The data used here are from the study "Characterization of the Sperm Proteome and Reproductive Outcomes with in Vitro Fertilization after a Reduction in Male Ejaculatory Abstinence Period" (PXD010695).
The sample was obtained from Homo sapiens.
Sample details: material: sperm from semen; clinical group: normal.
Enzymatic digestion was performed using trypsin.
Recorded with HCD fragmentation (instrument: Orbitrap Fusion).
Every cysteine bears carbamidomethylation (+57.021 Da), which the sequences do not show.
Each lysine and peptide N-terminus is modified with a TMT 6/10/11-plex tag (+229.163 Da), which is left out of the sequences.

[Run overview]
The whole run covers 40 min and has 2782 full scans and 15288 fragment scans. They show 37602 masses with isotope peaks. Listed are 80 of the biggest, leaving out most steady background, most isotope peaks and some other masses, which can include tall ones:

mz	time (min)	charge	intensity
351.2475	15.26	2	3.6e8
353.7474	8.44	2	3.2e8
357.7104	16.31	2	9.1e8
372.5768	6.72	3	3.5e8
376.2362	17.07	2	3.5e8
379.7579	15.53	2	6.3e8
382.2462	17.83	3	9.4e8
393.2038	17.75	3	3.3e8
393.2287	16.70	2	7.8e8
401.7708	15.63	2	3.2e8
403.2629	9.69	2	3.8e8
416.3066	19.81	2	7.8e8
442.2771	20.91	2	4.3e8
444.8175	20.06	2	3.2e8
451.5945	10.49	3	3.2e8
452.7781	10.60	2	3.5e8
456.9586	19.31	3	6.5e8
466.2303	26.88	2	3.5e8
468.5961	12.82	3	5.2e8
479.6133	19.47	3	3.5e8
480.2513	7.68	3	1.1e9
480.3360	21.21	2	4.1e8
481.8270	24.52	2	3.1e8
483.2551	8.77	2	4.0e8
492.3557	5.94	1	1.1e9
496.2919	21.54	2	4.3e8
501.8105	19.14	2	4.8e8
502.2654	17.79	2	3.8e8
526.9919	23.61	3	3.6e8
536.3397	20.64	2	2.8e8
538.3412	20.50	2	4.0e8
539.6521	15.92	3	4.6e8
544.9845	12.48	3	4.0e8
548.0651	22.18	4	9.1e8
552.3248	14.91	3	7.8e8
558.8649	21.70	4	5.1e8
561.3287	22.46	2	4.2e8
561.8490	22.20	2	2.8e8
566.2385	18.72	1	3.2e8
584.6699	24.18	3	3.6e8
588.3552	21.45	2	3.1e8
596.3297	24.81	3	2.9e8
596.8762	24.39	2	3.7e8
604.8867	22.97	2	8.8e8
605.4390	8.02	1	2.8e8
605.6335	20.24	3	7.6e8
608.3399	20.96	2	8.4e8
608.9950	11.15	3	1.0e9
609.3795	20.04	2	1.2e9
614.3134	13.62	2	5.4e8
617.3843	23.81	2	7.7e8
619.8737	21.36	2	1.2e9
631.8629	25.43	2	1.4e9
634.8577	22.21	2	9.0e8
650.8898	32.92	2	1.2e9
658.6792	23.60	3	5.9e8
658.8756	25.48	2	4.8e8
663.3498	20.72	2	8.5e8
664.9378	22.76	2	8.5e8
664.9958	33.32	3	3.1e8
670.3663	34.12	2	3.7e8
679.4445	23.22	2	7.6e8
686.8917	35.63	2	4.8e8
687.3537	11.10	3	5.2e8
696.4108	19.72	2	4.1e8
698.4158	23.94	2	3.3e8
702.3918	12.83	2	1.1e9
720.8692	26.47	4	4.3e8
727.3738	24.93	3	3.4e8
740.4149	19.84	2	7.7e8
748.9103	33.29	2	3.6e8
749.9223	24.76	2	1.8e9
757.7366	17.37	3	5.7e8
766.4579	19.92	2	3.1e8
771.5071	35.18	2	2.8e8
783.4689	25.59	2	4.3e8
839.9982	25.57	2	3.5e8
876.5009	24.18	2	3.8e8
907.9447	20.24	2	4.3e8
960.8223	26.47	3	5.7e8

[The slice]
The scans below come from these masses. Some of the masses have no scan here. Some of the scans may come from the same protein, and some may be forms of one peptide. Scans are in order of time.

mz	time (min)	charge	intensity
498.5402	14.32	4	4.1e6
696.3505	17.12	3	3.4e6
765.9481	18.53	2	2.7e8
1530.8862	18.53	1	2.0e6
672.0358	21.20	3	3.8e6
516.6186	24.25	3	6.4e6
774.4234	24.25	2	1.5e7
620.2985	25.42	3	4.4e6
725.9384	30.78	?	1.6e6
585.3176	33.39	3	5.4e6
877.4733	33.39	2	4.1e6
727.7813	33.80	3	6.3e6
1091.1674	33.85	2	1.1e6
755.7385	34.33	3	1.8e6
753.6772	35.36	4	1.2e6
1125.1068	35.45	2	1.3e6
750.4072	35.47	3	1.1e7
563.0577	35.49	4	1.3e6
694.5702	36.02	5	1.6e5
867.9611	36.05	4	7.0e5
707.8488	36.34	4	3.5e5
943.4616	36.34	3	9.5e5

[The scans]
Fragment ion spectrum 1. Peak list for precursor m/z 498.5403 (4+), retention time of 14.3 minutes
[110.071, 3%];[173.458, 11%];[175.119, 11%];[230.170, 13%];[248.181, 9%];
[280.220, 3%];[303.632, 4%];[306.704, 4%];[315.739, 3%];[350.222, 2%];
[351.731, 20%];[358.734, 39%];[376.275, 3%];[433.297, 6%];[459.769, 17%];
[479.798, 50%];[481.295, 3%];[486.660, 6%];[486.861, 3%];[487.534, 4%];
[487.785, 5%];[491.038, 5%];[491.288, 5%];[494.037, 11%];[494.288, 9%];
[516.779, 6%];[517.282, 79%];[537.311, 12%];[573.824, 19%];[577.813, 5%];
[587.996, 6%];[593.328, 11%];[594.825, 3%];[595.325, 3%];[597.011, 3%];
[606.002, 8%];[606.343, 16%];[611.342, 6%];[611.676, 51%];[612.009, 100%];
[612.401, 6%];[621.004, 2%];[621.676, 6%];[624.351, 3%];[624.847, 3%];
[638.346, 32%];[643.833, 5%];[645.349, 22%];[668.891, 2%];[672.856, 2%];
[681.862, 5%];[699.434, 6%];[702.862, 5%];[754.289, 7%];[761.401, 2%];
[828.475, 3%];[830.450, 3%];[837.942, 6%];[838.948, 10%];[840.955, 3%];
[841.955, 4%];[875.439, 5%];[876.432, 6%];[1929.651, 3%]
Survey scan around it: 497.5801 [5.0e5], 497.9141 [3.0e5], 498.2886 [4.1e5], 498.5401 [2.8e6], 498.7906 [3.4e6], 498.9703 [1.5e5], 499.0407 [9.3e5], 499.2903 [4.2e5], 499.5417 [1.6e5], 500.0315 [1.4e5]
Interpreted peaks: y_1 +R 175.119; y_4^2 +SPK 358.734; y_6^2 +IE 479.798; y_7^2 +D 537.311; y_8^2 +D 594.825; y_9^2 +T 645.349; y_10^2 +D 702.862; b_2^2 +KD 351.731; b_4^2 +TD 459.769; b_5^2 +D 517.282; b_6^2 +I 573.824; b_7^2 +E 638.346; b_8^2 +S 681.862; b_10^3 +PK 606.343; y_3-NH3 612.401; y_3-NH3^2 306.704; y_4-NH3 699.434; y_4-NH3^2 350.222; y_5-NH3 828.475; b_8-H2O^2 672.856; parent-H2O^4 494.037; parent-NH3^4 494.288; cleaved tag 230.170; y_8^2 13C 595.325
Candidates, best first:
1) KDTDDIESPKR (prob. 99%)
From: LIM and calponin homology domains-containing protein 1 (LIMCH1, Q9UPQ0)

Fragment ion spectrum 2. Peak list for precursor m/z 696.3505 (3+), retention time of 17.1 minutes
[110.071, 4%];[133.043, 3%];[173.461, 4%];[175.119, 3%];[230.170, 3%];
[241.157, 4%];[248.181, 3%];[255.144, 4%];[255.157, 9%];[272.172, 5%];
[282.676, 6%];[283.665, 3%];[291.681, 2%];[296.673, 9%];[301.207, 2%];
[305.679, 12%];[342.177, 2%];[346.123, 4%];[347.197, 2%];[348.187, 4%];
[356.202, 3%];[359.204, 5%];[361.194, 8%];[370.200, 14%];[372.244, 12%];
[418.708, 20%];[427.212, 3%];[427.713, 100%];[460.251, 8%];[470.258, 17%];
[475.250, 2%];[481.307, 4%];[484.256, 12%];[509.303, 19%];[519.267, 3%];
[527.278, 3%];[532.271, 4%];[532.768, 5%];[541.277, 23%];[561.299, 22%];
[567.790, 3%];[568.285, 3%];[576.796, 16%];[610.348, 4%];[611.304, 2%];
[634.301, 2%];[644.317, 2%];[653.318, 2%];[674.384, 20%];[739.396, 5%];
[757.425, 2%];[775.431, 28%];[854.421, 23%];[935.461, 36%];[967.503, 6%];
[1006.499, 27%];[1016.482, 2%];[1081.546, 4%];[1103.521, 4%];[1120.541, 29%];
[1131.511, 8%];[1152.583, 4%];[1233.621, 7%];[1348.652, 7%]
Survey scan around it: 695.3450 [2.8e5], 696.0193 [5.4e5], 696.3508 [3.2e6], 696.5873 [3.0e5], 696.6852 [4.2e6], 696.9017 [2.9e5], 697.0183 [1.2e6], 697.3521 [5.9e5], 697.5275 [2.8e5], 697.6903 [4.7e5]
Interpreted peaks: y_1 +R 175.119; y_2 +P 272.172; y_3 +S 359.204; y_4 +T 460.251; y_5 +T 561.299; y_6 +L 674.384; y_7 +T 775.431; y_8 +C 935.461; y_9 +A 1006.499; y_10 +N 1120.541; y_11 +I 1233.621; y_12 +D 1348.652; b_1 +A 301.207; b_2 +A 372.244; b_3 +H 509.303; b_3^2 255.157; b_4 +T 610.348; b_4^2 305.679; b_5 +E 739.396; b_5^2 370.200; b_6 +D 854.421; b_6^2 427.713; b_7 +I 967.503; b_7^2 484.256; b_8 +N 1081.546; b_8^2 541.277; b_9 +A 1152.583; b_9^2 576.796; y_2-NH3 255.144; y_3-NH3 342.177; y_7-H2O 757.425; y_10-NH3 1103.521; b_4-H2O^2 296.673; b_5-H2O^2 361.194; b_6-H2O^2 418.708; b_7-H2O^2 475.250; b_8-H2O^2 532.271; b_8-NH3^2 532.768; b_9-H2O^2 567.790; b_9-NH3^2 568.285; a_3 481.307; int(TED) 346.123; Imm-H 110.071; Imm-C(cam) 133.043; cleaved tag 230.170
Candidates, best first:
1) AAHTEDINACTLTTSPR (prob. 99%)
From: RAF proto-oncogene serine/threonine-protein kinase (RAF1, P04049)

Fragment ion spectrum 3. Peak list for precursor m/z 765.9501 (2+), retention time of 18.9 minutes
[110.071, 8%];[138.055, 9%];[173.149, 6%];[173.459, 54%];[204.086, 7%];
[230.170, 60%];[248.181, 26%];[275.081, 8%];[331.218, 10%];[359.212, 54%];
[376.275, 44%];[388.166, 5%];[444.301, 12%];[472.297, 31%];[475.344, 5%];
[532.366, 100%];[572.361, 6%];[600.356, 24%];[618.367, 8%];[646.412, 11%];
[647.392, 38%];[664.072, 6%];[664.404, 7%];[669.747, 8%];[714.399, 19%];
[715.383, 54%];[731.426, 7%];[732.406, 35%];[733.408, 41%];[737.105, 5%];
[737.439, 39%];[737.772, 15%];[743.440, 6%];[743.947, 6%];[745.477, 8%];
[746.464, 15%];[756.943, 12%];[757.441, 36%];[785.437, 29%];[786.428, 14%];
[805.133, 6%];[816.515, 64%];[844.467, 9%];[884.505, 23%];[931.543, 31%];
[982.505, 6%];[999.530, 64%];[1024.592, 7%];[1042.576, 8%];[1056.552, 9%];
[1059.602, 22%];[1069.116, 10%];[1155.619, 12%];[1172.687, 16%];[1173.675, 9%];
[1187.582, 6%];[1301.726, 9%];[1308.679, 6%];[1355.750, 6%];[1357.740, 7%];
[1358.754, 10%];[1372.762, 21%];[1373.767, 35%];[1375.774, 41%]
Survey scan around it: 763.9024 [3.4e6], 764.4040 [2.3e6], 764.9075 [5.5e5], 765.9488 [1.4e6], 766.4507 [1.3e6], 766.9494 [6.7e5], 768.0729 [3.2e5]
Interpreted peaks: y_1 +K 376.275; y_2 +V 475.344; y_3 +G 532.366; y_4 +N[Deamidated] 647.392; y_5 +V 746.464; y_7 +NA 931.543; y_8 +Q 1059.602; y_9 +I 1172.687; b_1 +E 359.212; b_2 +I 472.297; b_3 +Q 600.356; b_4 +N 714.399; b_5 +A 785.437; b_6 +V 884.505; b_7 +N[Deamidated] 999.530; b_8 +G 1056.552; b_9 +V 1155.619; y_8-NH3 1042.576; b_7-NH3 982.505; a_1 331.218; a_2 444.301; a_3 572.361; parent-H2O^2 756.943; parent-NH3^2 757.441; cleaved tag 230.170
Candidates, best first:
1) EIQNAVN[Deamidated]GVK (prob. 99%)
From: Clusterin (CLU, P10909)

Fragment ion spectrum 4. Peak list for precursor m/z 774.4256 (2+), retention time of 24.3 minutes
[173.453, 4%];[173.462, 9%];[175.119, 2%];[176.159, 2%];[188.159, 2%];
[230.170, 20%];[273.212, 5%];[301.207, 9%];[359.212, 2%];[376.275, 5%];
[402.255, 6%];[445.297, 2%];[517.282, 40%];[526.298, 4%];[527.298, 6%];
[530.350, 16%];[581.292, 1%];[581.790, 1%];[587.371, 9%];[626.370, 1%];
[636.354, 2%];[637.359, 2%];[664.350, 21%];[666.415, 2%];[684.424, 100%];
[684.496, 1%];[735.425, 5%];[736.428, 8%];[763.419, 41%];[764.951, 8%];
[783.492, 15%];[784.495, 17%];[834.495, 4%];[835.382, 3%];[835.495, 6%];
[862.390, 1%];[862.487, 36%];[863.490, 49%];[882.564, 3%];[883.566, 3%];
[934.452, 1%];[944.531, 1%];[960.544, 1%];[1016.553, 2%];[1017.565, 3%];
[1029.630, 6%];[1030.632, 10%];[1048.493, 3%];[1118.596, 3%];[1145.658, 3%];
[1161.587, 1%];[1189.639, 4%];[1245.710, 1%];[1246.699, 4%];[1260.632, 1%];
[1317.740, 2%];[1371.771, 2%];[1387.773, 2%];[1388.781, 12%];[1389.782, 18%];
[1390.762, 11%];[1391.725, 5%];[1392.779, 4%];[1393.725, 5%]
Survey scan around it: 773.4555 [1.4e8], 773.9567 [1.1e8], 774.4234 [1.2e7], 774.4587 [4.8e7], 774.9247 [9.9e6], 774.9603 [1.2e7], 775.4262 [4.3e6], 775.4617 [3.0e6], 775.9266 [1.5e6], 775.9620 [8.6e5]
Interpreted peaks: y_1 +R 175.119; y_7 784.495; y_8 +C 944.531; y_10 +SS 1118.596; y_11 +A 1189.639; b_1 +E 359.212; b_3 +AS 517.282; b_6 +SCA 835.382; b_7 +V 934.452; b_8 +N 1048.493; b_9 +L 1161.587; b_10 +V 1260.632; a_2 402.255; cleaved tag 230.170
Candidates, best first:
1) EASSCAVNLVLR (prob. 90%)
From: STE20/SPS1-related proline-alanine-rich protein kinase (STK39, Q9UEW8)
Further peaks fit a co-eluting peptide: ATDFVVPGPGK (2+, m/z 773.46): y_1 376.275; y_3 530.350; y_4 587.371; b_4 664.350; y_5 684.424; b_5 763.419; y_6 783.492; b_6 862.487; y_7 882.564; b_8 1016.553; y_8 1029.630; y_10 1245.710

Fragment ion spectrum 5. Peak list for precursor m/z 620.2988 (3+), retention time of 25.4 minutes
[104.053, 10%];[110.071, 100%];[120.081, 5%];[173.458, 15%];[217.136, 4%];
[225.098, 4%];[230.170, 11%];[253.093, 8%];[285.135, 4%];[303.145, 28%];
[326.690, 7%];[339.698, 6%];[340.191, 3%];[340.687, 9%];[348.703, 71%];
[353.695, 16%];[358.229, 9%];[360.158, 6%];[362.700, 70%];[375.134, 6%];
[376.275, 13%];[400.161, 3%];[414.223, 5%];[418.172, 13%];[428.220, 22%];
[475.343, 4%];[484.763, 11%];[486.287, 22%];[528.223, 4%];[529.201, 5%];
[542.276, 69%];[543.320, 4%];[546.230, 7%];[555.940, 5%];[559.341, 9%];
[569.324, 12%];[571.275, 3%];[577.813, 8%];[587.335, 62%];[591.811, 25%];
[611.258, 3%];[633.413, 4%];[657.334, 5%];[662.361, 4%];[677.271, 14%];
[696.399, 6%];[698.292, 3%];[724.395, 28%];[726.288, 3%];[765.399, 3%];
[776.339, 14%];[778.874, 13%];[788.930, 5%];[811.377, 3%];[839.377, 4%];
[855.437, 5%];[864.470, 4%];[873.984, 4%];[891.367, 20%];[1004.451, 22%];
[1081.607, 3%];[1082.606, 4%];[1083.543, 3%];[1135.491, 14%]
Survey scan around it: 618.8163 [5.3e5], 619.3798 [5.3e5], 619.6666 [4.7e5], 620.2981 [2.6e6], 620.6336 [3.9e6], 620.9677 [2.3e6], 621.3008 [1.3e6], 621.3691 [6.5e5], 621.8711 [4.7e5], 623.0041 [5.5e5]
Interpreted peaks: y_2 +HF 303.145; y_3 +D 418.172; y_4 +Q 546.230; y_5 +M 677.271; y_6 +V 776.339; y_7 +D 891.367; y_8 +L 1004.451; y_9 +M 1135.491; b_1 +Q 358.229; b_2 +Q 486.287; b_3 +T 587.335; b_4 +H 724.395; b_4^2 362.700; b_5 +M 855.437; b_5^2 428.220; b_6^2 +L 484.763; b_7 +D 1083.543; b_7^2 542.276; b_8^2 +V 591.811; b_9^2 +M 657.334; b_11^2 +QD 778.874; y_2-H2O 285.135; y_3-H2O 400.161; y_4-H2O 528.223; y_4-NH3 529.201; b_3-H2O 569.324; b_4-H2O^2 353.695; a_3 559.341; a_4 696.399; int(DH-CO) 225.098; int(DH) 253.093; int(MLD) 360.158; int(MQD) 375.134; Imm-M 104.053; Imm-H 110.071; Imm-F 120.081; cleaved tag 230.170
Candidates, best first:
1) QQTHMLDVMQDHF (prob. 99%)
From: Clusterin (CLU, P10909)

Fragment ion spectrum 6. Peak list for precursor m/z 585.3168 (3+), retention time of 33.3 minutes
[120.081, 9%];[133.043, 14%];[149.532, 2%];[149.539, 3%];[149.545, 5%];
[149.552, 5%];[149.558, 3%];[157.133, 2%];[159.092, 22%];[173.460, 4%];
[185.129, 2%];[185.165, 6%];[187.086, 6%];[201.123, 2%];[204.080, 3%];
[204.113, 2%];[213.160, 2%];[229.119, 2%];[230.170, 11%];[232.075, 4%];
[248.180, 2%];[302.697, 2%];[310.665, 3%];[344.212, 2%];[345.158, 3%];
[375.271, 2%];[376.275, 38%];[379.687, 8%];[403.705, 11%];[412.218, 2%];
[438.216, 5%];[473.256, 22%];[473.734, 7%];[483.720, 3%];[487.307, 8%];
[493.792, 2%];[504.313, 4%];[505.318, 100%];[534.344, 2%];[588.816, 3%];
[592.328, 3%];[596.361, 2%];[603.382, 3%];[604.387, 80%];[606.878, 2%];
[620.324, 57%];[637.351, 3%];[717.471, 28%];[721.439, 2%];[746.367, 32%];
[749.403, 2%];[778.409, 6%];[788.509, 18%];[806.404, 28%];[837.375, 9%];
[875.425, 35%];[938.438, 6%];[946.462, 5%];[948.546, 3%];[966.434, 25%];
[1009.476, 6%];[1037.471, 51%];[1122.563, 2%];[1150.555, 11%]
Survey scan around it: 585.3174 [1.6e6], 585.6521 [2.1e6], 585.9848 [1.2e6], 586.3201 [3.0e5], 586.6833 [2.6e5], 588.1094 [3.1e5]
Interpreted peaks: y_1 +K 376.275; y_2 +E 505.318; y_3 +V 604.387; y_3^2 302.697; y_4 +L 717.471; y_5 +A 788.509; y_6 +C 948.546; b_1 +N 344.212; b_2 +E 473.256; b_3 +F 620.324; b_4 +W 806.404; b_5 +C 966.434; b_6 +A 1037.471; b_7 +L 1150.555; y_2-H2O 487.307; a_3 592.328; a_4 778.409; a_5 938.438; a_6 1009.476; a_7 1122.563; int(AL-CO) 157.133; int(AL) 185.129; int(LV-CO) 185.165; int(VE-CO) 201.123; int(CA-CO) 204.080; int(LV) 213.160; int(VE) 229.119; int(CA) 232.075; int(CAL) 345.158; Imm-F 120.081; Imm-C(cam) 133.043; Imm-W 159.092; cleaved tag 230.170
Candidates, best first:
1) NEFWCALVEK (prob. 99%)
From: Calpain-5 (CAPN5, O15484)

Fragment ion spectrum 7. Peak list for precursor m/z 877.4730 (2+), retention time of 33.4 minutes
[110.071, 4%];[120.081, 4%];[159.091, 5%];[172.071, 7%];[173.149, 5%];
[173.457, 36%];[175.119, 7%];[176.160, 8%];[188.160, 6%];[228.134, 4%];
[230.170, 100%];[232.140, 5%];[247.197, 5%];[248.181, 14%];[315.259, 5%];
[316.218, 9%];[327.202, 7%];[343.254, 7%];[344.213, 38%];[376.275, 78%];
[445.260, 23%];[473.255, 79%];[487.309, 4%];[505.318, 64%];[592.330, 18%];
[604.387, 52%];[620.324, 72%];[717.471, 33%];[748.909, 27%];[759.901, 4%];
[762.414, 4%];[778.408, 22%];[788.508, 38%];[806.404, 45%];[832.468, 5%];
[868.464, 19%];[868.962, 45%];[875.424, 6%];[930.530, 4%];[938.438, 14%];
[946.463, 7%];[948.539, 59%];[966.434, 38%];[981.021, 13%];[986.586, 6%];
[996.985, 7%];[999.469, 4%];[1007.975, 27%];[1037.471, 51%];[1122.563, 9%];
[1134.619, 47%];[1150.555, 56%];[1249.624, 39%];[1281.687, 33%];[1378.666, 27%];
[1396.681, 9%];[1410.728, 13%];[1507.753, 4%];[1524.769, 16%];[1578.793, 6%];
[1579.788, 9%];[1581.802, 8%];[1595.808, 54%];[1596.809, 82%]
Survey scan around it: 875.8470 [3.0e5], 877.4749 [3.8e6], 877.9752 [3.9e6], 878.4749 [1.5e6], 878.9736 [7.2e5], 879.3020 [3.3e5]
The same neutral mass as scan 6, in a different charge state and at about the same time. Shared peaks include scan 6's b_6, b_7, y_1, y_2, y_3, y_4, y_5 and y_6.
Interpreted peaks: y_1 +K 376.275; y_2 +E 505.318; y_3 +V 604.387; y_4 +L 717.471; y_5 +A 788.508; y_6 +C 948.539; y_7 +W 1134.619; y_8 +F 1281.687; y_9 +E 1410.728; b_1 +N 344.213; b_2 +E 473.255; b_3 +F 620.324; b_4 +W 806.404; b_5 +C 966.434; b_6 +A 1037.471; b_7 +L 1150.555; b_8 +V 1249.624; b_9 +E 1378.666; y_2-H2O 487.309; y_6-H2O 930.530; a_1 316.218; a_2 445.260; a_3 592.330; a_4 778.408; a_5 938.438; a_7 1122.563; parent-H2O^2 868.464; parent-NH3^2 868.962; Imm-F 120.081; Imm-W 159.091; cleaved tag 230.170
Candidates, best first:
1) NEFWCALVEK (prob. 99%)
From: Calpain-5 (CAPN5, O15484)

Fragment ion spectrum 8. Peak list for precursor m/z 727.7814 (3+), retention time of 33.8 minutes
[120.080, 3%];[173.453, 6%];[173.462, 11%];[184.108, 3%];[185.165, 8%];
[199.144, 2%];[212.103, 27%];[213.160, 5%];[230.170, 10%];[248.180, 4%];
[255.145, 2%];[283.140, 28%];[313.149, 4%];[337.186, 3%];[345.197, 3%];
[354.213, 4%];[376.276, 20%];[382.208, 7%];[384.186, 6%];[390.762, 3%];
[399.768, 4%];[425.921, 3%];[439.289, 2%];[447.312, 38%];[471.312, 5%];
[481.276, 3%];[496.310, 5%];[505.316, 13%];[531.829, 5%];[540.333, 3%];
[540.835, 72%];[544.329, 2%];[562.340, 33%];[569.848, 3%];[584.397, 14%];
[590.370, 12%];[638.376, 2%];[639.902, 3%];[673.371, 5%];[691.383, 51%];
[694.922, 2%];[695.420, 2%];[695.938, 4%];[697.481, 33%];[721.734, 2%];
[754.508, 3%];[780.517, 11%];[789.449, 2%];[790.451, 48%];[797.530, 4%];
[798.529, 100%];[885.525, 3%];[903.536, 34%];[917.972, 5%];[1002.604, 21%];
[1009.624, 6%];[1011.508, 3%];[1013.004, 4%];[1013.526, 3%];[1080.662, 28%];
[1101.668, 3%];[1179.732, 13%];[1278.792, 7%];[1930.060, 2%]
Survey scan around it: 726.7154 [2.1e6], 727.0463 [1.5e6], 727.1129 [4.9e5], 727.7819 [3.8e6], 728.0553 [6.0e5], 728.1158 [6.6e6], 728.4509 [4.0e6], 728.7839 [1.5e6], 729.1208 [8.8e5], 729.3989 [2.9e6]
Interpreted peaks: y_1 +K 376.276; y_2 +A 447.312; y_3 +D 562.340; y_4 +E 691.383; y_5 +V 790.451; y_6 +I 903.536; y_7 +V 1002.604; y_8 +V 1101.668; b_2 +QL 471.312; b_3 +L 584.397; b_4 +L 697.481; b_5 +T 798.529; b_7 +PN 1009.624; b_8 +A 1080.662; b_9 +V 1179.732; b_10 +V 1278.792; y_3-H2O 544.329; y_4-H2O 673.371; y_4-H2O^2 337.186; y_6-H2O 885.525; b_5-H2O 780.517; int(PN-CO) 184.108; int(VI-CO) 185.165; int(VV) 199.144; int(PN) 212.103; int(VI) 213.160; int(PNA) 283.140; int(TPN) 313.149; int(PNAV) 382.208; int(TPNA) 384.186; int(PNAVV) 481.276; cleaved tag 230.170
Candidates, best first:
1) QLLLTPNAVVIVEDAK (prob. 99%)
From: Unconventional myosin-Ic (MYO1C, O00159)

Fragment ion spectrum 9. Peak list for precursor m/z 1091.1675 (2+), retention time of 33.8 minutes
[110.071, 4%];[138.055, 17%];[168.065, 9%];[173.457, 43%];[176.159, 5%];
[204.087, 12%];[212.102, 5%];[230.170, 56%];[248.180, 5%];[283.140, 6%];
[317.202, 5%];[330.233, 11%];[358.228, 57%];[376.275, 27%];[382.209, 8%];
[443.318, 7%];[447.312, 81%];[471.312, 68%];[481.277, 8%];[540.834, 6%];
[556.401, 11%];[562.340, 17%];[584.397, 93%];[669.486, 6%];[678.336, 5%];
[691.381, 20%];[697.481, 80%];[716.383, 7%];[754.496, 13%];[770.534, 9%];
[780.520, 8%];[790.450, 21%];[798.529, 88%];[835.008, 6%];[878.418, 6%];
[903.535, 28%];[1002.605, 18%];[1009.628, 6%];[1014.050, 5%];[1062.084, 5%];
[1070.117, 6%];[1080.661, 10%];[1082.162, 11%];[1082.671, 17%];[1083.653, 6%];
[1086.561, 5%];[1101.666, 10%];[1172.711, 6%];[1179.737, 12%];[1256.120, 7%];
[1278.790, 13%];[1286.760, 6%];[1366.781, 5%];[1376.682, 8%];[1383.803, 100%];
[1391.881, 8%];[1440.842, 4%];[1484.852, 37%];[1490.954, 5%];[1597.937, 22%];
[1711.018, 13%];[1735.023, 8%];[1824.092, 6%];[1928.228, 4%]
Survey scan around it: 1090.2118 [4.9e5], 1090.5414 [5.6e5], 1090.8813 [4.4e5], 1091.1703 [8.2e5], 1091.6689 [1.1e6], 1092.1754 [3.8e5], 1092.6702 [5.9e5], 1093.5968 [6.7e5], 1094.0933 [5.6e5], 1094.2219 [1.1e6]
Same neutral mass as scan 8, in a different charge state and at about the same time. Shared peaks include that scan's y_1, y_2, y_3, y_4, y_5, y_6, y_7 and y_8.
Interpreted peaks: y_1 +K 376.275; y_2 +A 447.312; y_3 +D 562.340; y_4 +E 691.381; y_5 +V 790.450; y_6 +I 903.535; y_7 +V 1002.605; y_8 +V 1101.666; y_9 +A 1172.711; y_10 +N 1286.760; y_11 +P 1383.803; y_12 +T 1484.852; y_13 +L 1597.937; y_14 +L 1711.018; y_15 +L 1824.092; b_1 +Q 358.228; b_2 +L 471.312; b_3 +L 584.397; b_4 +L 697.481; b_5 +T 798.529; b_7 +PN 1009.628; b_8 +A 1080.661; b_9 +V 1179.737; b_10 +V 1278.790; b_11 +I 1391.881; b_12 +V 1490.954; b_14 +ED 1735.023; y_8-H2O 1083.653; y_11-NH3 1366.781; b_5-H2O 780.520; a_1 330.233; a_2 443.318; a_3 556.401; a_4 669.486; a_5 770.534; parent-H2O^2 1082.162; int(PN) 212.102; int(PNA) 283.140; int(PNAV) 382.209; int(PNAVV) 481.277; cleaved tag 230.170; parent-H2O^2 13C 1082.671
Candidates, best first:
1) QLLLTPNAVVIVEDAK (prob. 99%)
From: Unconventional myosin-Ic (MYO1C, O00159)

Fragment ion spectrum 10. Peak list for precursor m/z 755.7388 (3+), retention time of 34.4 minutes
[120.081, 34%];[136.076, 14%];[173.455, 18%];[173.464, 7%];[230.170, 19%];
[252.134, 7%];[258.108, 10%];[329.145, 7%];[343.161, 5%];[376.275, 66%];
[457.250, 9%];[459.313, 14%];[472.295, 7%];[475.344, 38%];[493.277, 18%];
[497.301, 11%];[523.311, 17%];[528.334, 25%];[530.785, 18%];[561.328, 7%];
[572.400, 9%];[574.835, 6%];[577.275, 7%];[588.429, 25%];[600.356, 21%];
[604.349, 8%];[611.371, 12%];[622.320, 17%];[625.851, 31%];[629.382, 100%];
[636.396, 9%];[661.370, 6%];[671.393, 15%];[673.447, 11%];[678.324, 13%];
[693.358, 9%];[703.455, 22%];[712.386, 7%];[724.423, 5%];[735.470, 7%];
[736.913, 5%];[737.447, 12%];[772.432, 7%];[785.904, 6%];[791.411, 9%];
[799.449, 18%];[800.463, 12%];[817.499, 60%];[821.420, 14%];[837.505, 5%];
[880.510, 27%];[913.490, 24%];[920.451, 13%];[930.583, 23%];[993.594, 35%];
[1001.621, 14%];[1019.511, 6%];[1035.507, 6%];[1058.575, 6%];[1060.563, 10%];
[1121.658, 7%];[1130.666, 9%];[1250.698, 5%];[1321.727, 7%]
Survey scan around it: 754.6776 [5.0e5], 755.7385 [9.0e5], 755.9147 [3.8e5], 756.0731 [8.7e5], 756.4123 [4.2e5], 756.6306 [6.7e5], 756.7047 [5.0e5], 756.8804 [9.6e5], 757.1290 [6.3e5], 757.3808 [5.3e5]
Interpreted peaks: y_1 +K 376.275; y_2 +M[Oxidation] 523.311; y_3 +L 636.396; y_4 +T 737.447; y_7 +SSF 1058.575; b_2 +EI 472.295; b_3 +Q 600.356; b_4 +A 671.393; b_5 +Q 799.449; b_6 +N 913.490; b_7 +F 1060.563; y_2-CH4SO 459.313; y_3-CH4SO 572.400; y_4-CH4SO 673.447; Imm-F 120.081; cleaved tag 230.170
Candidates, best first:
1) EIQAQNFFSSFTLM[Oxidation]K (prob. 99%)
From: N-acetyl-D-glucosamine kinase (NAGK, Q9UJ70)

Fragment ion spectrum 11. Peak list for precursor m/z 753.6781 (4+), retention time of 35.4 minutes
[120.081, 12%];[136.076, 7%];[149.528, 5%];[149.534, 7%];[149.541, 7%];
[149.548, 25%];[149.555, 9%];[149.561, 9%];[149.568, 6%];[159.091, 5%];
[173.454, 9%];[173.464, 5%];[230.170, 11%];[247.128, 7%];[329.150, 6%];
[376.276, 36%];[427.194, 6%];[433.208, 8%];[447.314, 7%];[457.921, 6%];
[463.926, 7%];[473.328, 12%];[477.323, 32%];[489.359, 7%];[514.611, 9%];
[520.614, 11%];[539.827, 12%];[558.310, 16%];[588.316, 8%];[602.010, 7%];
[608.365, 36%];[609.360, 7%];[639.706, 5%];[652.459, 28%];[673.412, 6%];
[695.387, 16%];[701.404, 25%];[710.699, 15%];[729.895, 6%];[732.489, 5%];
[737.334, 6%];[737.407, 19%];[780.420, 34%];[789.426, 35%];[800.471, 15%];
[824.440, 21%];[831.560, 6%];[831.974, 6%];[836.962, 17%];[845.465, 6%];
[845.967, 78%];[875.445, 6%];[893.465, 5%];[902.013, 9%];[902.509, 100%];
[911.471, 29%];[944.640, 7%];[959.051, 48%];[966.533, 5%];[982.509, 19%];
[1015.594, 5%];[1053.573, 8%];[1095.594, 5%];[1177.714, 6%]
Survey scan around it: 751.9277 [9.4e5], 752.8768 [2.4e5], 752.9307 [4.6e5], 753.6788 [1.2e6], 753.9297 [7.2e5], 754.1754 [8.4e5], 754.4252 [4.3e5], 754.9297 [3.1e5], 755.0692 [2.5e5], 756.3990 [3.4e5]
Interpreted peaks: y_1 +K 376.276; y_2 +T 477.323; y_3 +M 608.365; y_4 +E 737.407; y_5 +S 824.440; y_6 +S 911.471; y_7 +A 982.509; y_8 +L 1095.594; b_9^2 695.387; b_11^2 +ST 789.426; b_12^2 +I 845.967; b_13^2 +I 902.509; b_14^2 +L 959.051; b_15^2 +L 1015.594; y_6-H2O 893.465; b_10-H2O^2 729.895; b_11-H2O^2 780.420; b_12-H2O^2 836.962; int(DKD) 588.316; int(LDKD) 701.404; cleaved tag 230.170
Candidates, best first:
1) ASELDKDTASTIILLASSEMTK (prob. 99%)
From: Maestro heat-like repeat-containing protein family member 1 (MROH1, Q8NDA8)

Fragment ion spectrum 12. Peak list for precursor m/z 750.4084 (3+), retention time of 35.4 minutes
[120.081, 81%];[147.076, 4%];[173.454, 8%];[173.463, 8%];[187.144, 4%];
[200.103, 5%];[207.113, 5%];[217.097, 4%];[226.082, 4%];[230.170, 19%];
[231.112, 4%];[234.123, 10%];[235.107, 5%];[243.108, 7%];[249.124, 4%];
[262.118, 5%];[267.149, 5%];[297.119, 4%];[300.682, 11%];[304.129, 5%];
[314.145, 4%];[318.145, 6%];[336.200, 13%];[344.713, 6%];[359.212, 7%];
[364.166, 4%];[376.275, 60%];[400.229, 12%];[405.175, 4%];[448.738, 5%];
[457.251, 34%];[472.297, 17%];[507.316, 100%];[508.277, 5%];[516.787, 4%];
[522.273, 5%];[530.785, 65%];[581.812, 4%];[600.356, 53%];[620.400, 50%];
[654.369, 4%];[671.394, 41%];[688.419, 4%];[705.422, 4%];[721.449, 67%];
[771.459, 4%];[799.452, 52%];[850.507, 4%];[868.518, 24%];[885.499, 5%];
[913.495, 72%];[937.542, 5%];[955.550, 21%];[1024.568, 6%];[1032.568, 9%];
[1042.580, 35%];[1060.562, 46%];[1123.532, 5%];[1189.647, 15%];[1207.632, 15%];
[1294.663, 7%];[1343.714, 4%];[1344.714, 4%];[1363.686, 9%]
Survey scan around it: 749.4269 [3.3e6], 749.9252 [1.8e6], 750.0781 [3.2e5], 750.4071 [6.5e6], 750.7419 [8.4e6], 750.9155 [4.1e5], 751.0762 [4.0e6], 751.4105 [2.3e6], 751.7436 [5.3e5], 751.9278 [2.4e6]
Against scan 10, this peptide measures about 15.99 Da lighter. Shared peaks include that scan's b_2, b_3, b_4, b_5, b_6, b_7 and y_1. Moved by the same mass: scan 10's y_2 to 507.316, y_3 to 620.400, y_4 to 721.449, y_7 to 1042.580.
Interpreted peaks: y_1 +K 376.275; y_2 +M 507.316; y_3 +L 620.400; y_4 +T 721.449; y_5 +F 868.518; y_6 +S 955.550; y_7 +S 1042.580; y_8 +F 1189.647; b_1 +E 359.212; b_2 +I 472.297; b_3 +Q 600.356; b_4 +A 671.394; b_5 +Q 799.452; b_6 +N 913.495; b_7 +F 1060.562; b_8 +F 1207.632; b_9 +S 1294.663; y_5-H2O 850.507; y_6-H2O 937.542; y_7-H2O 1024.568; b_4-NH3 654.369; b_10-H2O 1363.686; a_5 771.459; a_6 885.499; a_7 1032.568; int(QA) 200.103; int(FS-CO) 207.113; int(FS-H2O) 217.097; int(FT-H2O) 231.112; int(NF-CO) 234.123; int(FS) 235.107; int(QN) 243.108; int(FT) 249.124; int(NF) 262.118; int(AQN) 314.145; Imm-F 120.081; cleaved tag 230.170
Candidates, best first:
1) EIQAQNFFSSFTLMK (prob. 99%)
From: N-acetyl-D-glucosamine kinase (NAGK, Q9UJ70)

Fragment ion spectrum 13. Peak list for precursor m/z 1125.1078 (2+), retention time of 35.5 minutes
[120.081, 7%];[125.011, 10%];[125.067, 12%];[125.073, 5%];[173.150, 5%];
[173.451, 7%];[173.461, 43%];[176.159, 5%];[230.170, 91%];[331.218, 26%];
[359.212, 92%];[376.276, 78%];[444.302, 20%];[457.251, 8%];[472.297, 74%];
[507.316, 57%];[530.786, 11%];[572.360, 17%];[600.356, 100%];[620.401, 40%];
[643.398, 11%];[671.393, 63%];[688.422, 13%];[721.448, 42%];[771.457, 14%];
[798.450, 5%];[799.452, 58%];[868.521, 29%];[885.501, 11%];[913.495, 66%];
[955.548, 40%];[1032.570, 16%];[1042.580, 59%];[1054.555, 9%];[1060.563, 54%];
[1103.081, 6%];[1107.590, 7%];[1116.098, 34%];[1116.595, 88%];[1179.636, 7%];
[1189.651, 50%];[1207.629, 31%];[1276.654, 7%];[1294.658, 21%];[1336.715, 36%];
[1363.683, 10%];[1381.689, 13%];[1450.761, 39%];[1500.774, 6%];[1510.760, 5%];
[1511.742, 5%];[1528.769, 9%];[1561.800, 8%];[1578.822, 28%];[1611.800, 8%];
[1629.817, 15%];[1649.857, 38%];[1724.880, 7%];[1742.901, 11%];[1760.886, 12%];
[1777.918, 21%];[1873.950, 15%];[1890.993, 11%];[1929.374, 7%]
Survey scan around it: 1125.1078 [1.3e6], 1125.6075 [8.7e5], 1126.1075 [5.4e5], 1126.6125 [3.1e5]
The same neutral mass as scan 12, in a different charge state and at about the same time. The peaks in common include scan 12's y_1, y_2, y_3, y_4, y_5, y_6, y_7 and y_8.
Interpreted peaks: y_1 +K 376.276; y_2 +M 507.316; y_3 +L 620.401; y_4 +T 721.448; y_5 +F 868.521; y_6 +S 955.548; y_7 +S 1042.580; y_8 +F 1189.651; y_9 +F 1336.715; y_10 +N 1450.761; y_11 +Q 1578.822; y_12 +A 1649.857; y_13 +Q 1777.918; y_14 +I 1890.993; b_1 +E 359.212; b_2 +I 472.297; b_3 +Q 600.356; b_4 +A 671.393; b_5 +Q 799.452; b_6 +N 913.495; b_7 +F 1060.563; b_8 +F 1207.629; b_9 +S 1294.658; b_10 +S 1381.689; b_11 +F 1528.769; b_12 +T 1629.817; b_13 +L 1742.901; b_14 +M 1873.950; y_11-NH3 1561.800; y_13-NH3 1760.886; b_9-H2O 1276.654; b_10-H2O 1363.683; b_11-H2O 1510.760; b_11-NH3 1511.742; b_12-H2O 1611.800; b_13-H2O 1724.880; a_1 331.218; a_2 444.302; a_3 572.360; a_4 643.398; a_5 771.457; a_6 885.501; a_7 1032.570; a_8 1179.636; a_11 1500.774; parent-H2O^2 1116.098; parent-NH3^2 1116.595; Imm-F 120.081; cleaved tag 230.170
Candidates, best first:
1) EIQAQNFFSSFTLMK (prob. 99%)
From: N-acetyl-D-glucosamine kinase (NAGK, Q9UJ70)

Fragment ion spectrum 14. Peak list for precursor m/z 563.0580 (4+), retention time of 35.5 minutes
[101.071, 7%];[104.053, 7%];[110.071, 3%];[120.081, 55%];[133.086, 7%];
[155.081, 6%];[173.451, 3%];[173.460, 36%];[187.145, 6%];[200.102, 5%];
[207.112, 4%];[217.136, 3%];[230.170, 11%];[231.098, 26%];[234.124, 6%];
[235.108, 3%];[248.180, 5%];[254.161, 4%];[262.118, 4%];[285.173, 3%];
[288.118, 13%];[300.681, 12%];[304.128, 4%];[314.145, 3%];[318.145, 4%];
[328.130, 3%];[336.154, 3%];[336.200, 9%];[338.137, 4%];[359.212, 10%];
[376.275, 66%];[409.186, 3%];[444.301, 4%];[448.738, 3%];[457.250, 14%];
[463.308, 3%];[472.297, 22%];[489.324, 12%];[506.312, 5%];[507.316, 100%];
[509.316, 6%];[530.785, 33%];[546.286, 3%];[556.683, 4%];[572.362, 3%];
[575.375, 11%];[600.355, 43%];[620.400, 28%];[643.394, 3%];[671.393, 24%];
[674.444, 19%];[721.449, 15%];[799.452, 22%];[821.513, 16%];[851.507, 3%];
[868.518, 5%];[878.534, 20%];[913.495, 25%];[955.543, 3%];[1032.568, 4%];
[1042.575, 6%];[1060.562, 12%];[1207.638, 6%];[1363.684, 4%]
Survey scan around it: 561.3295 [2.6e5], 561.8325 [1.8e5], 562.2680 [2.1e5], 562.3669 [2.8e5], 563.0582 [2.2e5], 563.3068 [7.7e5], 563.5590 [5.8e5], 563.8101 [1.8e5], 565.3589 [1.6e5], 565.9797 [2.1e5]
The same neutral mass as scan 12, in a different charge state and at about the same time. Shared peaks include that scan's b_8, y_1, y_2, y_3, y_4, y_5, y_6 and y_7.
Interpreted peaks: y_1 +K 376.275; y_2 +M 507.316; y_2^2 254.161; y_3 +L 620.400; y_4 +T 721.449; y_5 +F 868.518; y_6 +S 955.543; y_7 +S 1042.575; b_1 +E 359.212; b_2 +I 472.297; b_3 +Q 600.355; b_4 +A 671.393; b_5 +Q 799.452; b_6 +N 913.495; b_7 +F 1060.562; b_8 +F 1207.638; b_10-H2O 1363.684; a_2 444.301; a_3 572.362; a_4 643.394; a_7 1032.568; int(QA) 200.102; int(FS-CO) 207.112; int(NF-CO) 234.124; int(FS) 235.108; int(NF) 262.118; int(AQN) 314.145; int(SFT-H2O) 318.145; int(SFT) 336.154; int(NFF) 409.186; Imm-Q 101.071; Imm-M 104.053; Imm-F 120.081; cleaved tag 230.170
Candidates, best first:
1) EIQAQNFFSSFTLMK (prob. 99%)
From: N-acetyl-D-glucosamine kinase (NAGK, Q9UJ70)

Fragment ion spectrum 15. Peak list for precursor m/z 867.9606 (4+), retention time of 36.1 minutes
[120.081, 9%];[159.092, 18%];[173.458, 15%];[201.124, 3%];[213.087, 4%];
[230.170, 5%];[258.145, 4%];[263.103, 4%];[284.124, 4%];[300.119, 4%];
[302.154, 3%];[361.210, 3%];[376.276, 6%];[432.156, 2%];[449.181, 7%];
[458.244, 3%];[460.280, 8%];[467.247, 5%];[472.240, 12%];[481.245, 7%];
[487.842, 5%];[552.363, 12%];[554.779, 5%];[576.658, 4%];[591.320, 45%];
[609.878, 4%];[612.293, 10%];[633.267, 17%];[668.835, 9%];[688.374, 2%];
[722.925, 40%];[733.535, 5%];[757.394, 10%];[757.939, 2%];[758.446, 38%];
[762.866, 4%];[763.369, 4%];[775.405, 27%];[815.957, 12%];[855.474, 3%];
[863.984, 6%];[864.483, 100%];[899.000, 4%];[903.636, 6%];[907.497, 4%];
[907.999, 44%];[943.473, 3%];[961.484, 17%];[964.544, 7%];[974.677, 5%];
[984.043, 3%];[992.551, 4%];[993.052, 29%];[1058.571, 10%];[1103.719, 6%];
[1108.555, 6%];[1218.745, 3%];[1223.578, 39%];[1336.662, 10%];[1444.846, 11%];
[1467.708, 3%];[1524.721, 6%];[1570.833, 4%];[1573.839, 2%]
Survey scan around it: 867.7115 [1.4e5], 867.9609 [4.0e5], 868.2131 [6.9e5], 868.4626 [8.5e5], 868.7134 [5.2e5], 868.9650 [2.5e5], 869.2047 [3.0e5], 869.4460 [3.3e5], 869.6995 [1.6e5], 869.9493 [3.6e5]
Interpreted peaks: y_1 +K 376.276; y_2 +K 733.535; y_4 +GI 903.636; y_5 +A 974.677; y_5^2 487.842; y_6 +E 1103.719; y_6^2 552.363; y_7 +D 1218.745; y_7^2 609.878; y_9 +PE 1444.846; y_9^2 722.925; y_10^2 +A 758.446; y_11^2 +D 815.957; y_12^2 +P 864.483; y_12^3 576.658; y_13^2 +S 907.999; y_14^2 +L 964.544; y_15^2 +G 993.052; b_1 +M 361.210; b_2 +V 460.280; b_3 +M 591.320; b_4 +P 688.374; b_5 +S 775.405; b_6 +W 961.484; b_7 +F 1108.555; b_8 +D 1223.578; b_9 +L 1336.662; y_12-H2O^2 855.474; y_13-H2O^2 899.000; y_15-H2O^2 984.043; b_5-H2O 757.394; b_6-H2O 943.473; int(LS) 201.124; int(PD) 213.087; int(GLS) 258.145; int(FD) 263.103; int(PDA) 284.124; int(SPD) 300.119; int(WFD) 449.181; int(PSWFD) 633.267; Imm-F 120.081; Imm-W 159.092; cleaved tag 230.170
Candidates, best first:
1) MVMPSWFDLM[Oxidation]GLSPDAPEDEAGIKK isolated at M+1 (prob. 90%)
From: Acyl-protein thioesterase 2 (LYPLA2, O95372)

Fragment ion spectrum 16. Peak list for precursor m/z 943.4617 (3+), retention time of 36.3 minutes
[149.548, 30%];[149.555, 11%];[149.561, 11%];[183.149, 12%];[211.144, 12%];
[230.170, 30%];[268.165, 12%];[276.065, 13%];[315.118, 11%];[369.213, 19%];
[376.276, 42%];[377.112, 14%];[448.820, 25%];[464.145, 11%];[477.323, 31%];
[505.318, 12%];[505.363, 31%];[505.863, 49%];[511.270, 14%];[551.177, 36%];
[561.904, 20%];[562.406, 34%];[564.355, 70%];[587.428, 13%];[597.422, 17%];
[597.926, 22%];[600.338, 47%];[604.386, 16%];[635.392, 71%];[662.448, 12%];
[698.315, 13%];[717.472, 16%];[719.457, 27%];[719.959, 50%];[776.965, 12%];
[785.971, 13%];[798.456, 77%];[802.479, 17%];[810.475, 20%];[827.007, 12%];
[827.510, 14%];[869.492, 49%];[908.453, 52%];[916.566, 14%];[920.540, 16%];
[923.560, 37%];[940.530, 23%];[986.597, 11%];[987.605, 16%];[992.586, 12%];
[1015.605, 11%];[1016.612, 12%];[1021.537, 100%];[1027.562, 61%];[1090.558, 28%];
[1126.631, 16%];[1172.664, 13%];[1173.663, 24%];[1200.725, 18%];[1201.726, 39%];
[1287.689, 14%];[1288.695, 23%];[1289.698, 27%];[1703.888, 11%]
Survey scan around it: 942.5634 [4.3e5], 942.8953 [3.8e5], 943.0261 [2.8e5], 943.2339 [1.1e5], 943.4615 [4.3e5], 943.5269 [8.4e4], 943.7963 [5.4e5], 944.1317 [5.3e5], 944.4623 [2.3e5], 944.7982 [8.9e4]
Interpreted peaks: y_1 +K 376.276; y_2 +T 477.323; y_3 +S 564.355; y_4 +A 635.392; y_5 +Y 798.456; y_6 +A 869.492; y_7 +A 940.530; y_8 +S 1027.562; y_9 +V 1126.631; b_4 698.315; b_6 +PL 908.453; b_7 +I 1021.537; b_4-H3PO4 600.338; b_6-H3PO4 810.475; b_7-H3PO4 923.560; b_8-H2O 1090.558; int(PL-CO) 183.149; int(PL) 211.144; int(CD) 276.065; int(TCD) 377.112; int(STCD) 464.145; cleaved tag 230.170
Candidates, best first:
1) VAS[Phospho]MPLISSTCDMVSAAYASTK (prob. 95%)
From: Perilipin-3 (PLIN3, O60664)

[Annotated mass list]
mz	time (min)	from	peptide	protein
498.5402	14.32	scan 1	KDTDDIESPKR	LIMCH1
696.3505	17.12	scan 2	AAHTEDINACTLTTSPR	RAF1
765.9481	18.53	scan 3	EIQNAVN[Deamidated]GVK	CLU
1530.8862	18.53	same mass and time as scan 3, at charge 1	EIQNAVN[Deamidated]GVK	CLU
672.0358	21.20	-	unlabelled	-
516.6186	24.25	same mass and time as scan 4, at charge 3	EASSCAVNLVLR	STK39
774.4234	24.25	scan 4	EASSCAVNLVLR	STK39
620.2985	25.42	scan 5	QQTHMLDVMQDHF	CLU
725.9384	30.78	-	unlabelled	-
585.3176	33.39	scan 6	NEFWCALVEK	CAPN5
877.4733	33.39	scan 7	NEFWCALVEK	CAPN5
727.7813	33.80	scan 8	QLLLTPNAVVIVEDAK	MYO1C
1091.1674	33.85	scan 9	QLLLTPNAVVIVEDAK	MYO1C
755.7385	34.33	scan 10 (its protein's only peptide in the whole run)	EIQAQNFFSSFTLM[Oxidation]K	NAGK (rests on one peptide)
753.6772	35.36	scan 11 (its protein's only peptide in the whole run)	ASELDKDTASTIILLASSEMTK	MROH1 (rests on one peptide)
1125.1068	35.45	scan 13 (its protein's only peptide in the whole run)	EIQAQNFFSSFTLMK	NAGK (rests on one peptide)
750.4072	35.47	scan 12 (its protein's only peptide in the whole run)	EIQAQNFFSSFTLMK	NAGK (rests on one peptide)
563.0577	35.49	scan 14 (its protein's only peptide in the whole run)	EIQAQNFFSSFTLMK	NAGK (rests on one peptide)
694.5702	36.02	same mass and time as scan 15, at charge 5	MVMPSWFDLM[Oxidation]GLSPDAPEDEAGIKK isolated at M+1	LYPLA2
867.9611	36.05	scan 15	MVMPSWFDLM[Oxidation]GLSPDAPEDEAGIKK isolated at M+1	LYPLA2
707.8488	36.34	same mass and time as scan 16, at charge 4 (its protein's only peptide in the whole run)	VAS[Phospho]MPLISSTCDMVSAAYASTK	PLIN3 (rests on one peptide)
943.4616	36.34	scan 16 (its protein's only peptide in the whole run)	VAS[Phospho]MPLISSTCDMVSAAYASTK	PLIN3 (rests on one peptide)

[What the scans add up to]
- Scans 3 and 5: 2 peptides of Clusterin (CLU, P10909). These scans cover residues 45-54 and 168-180 of its 449 residues.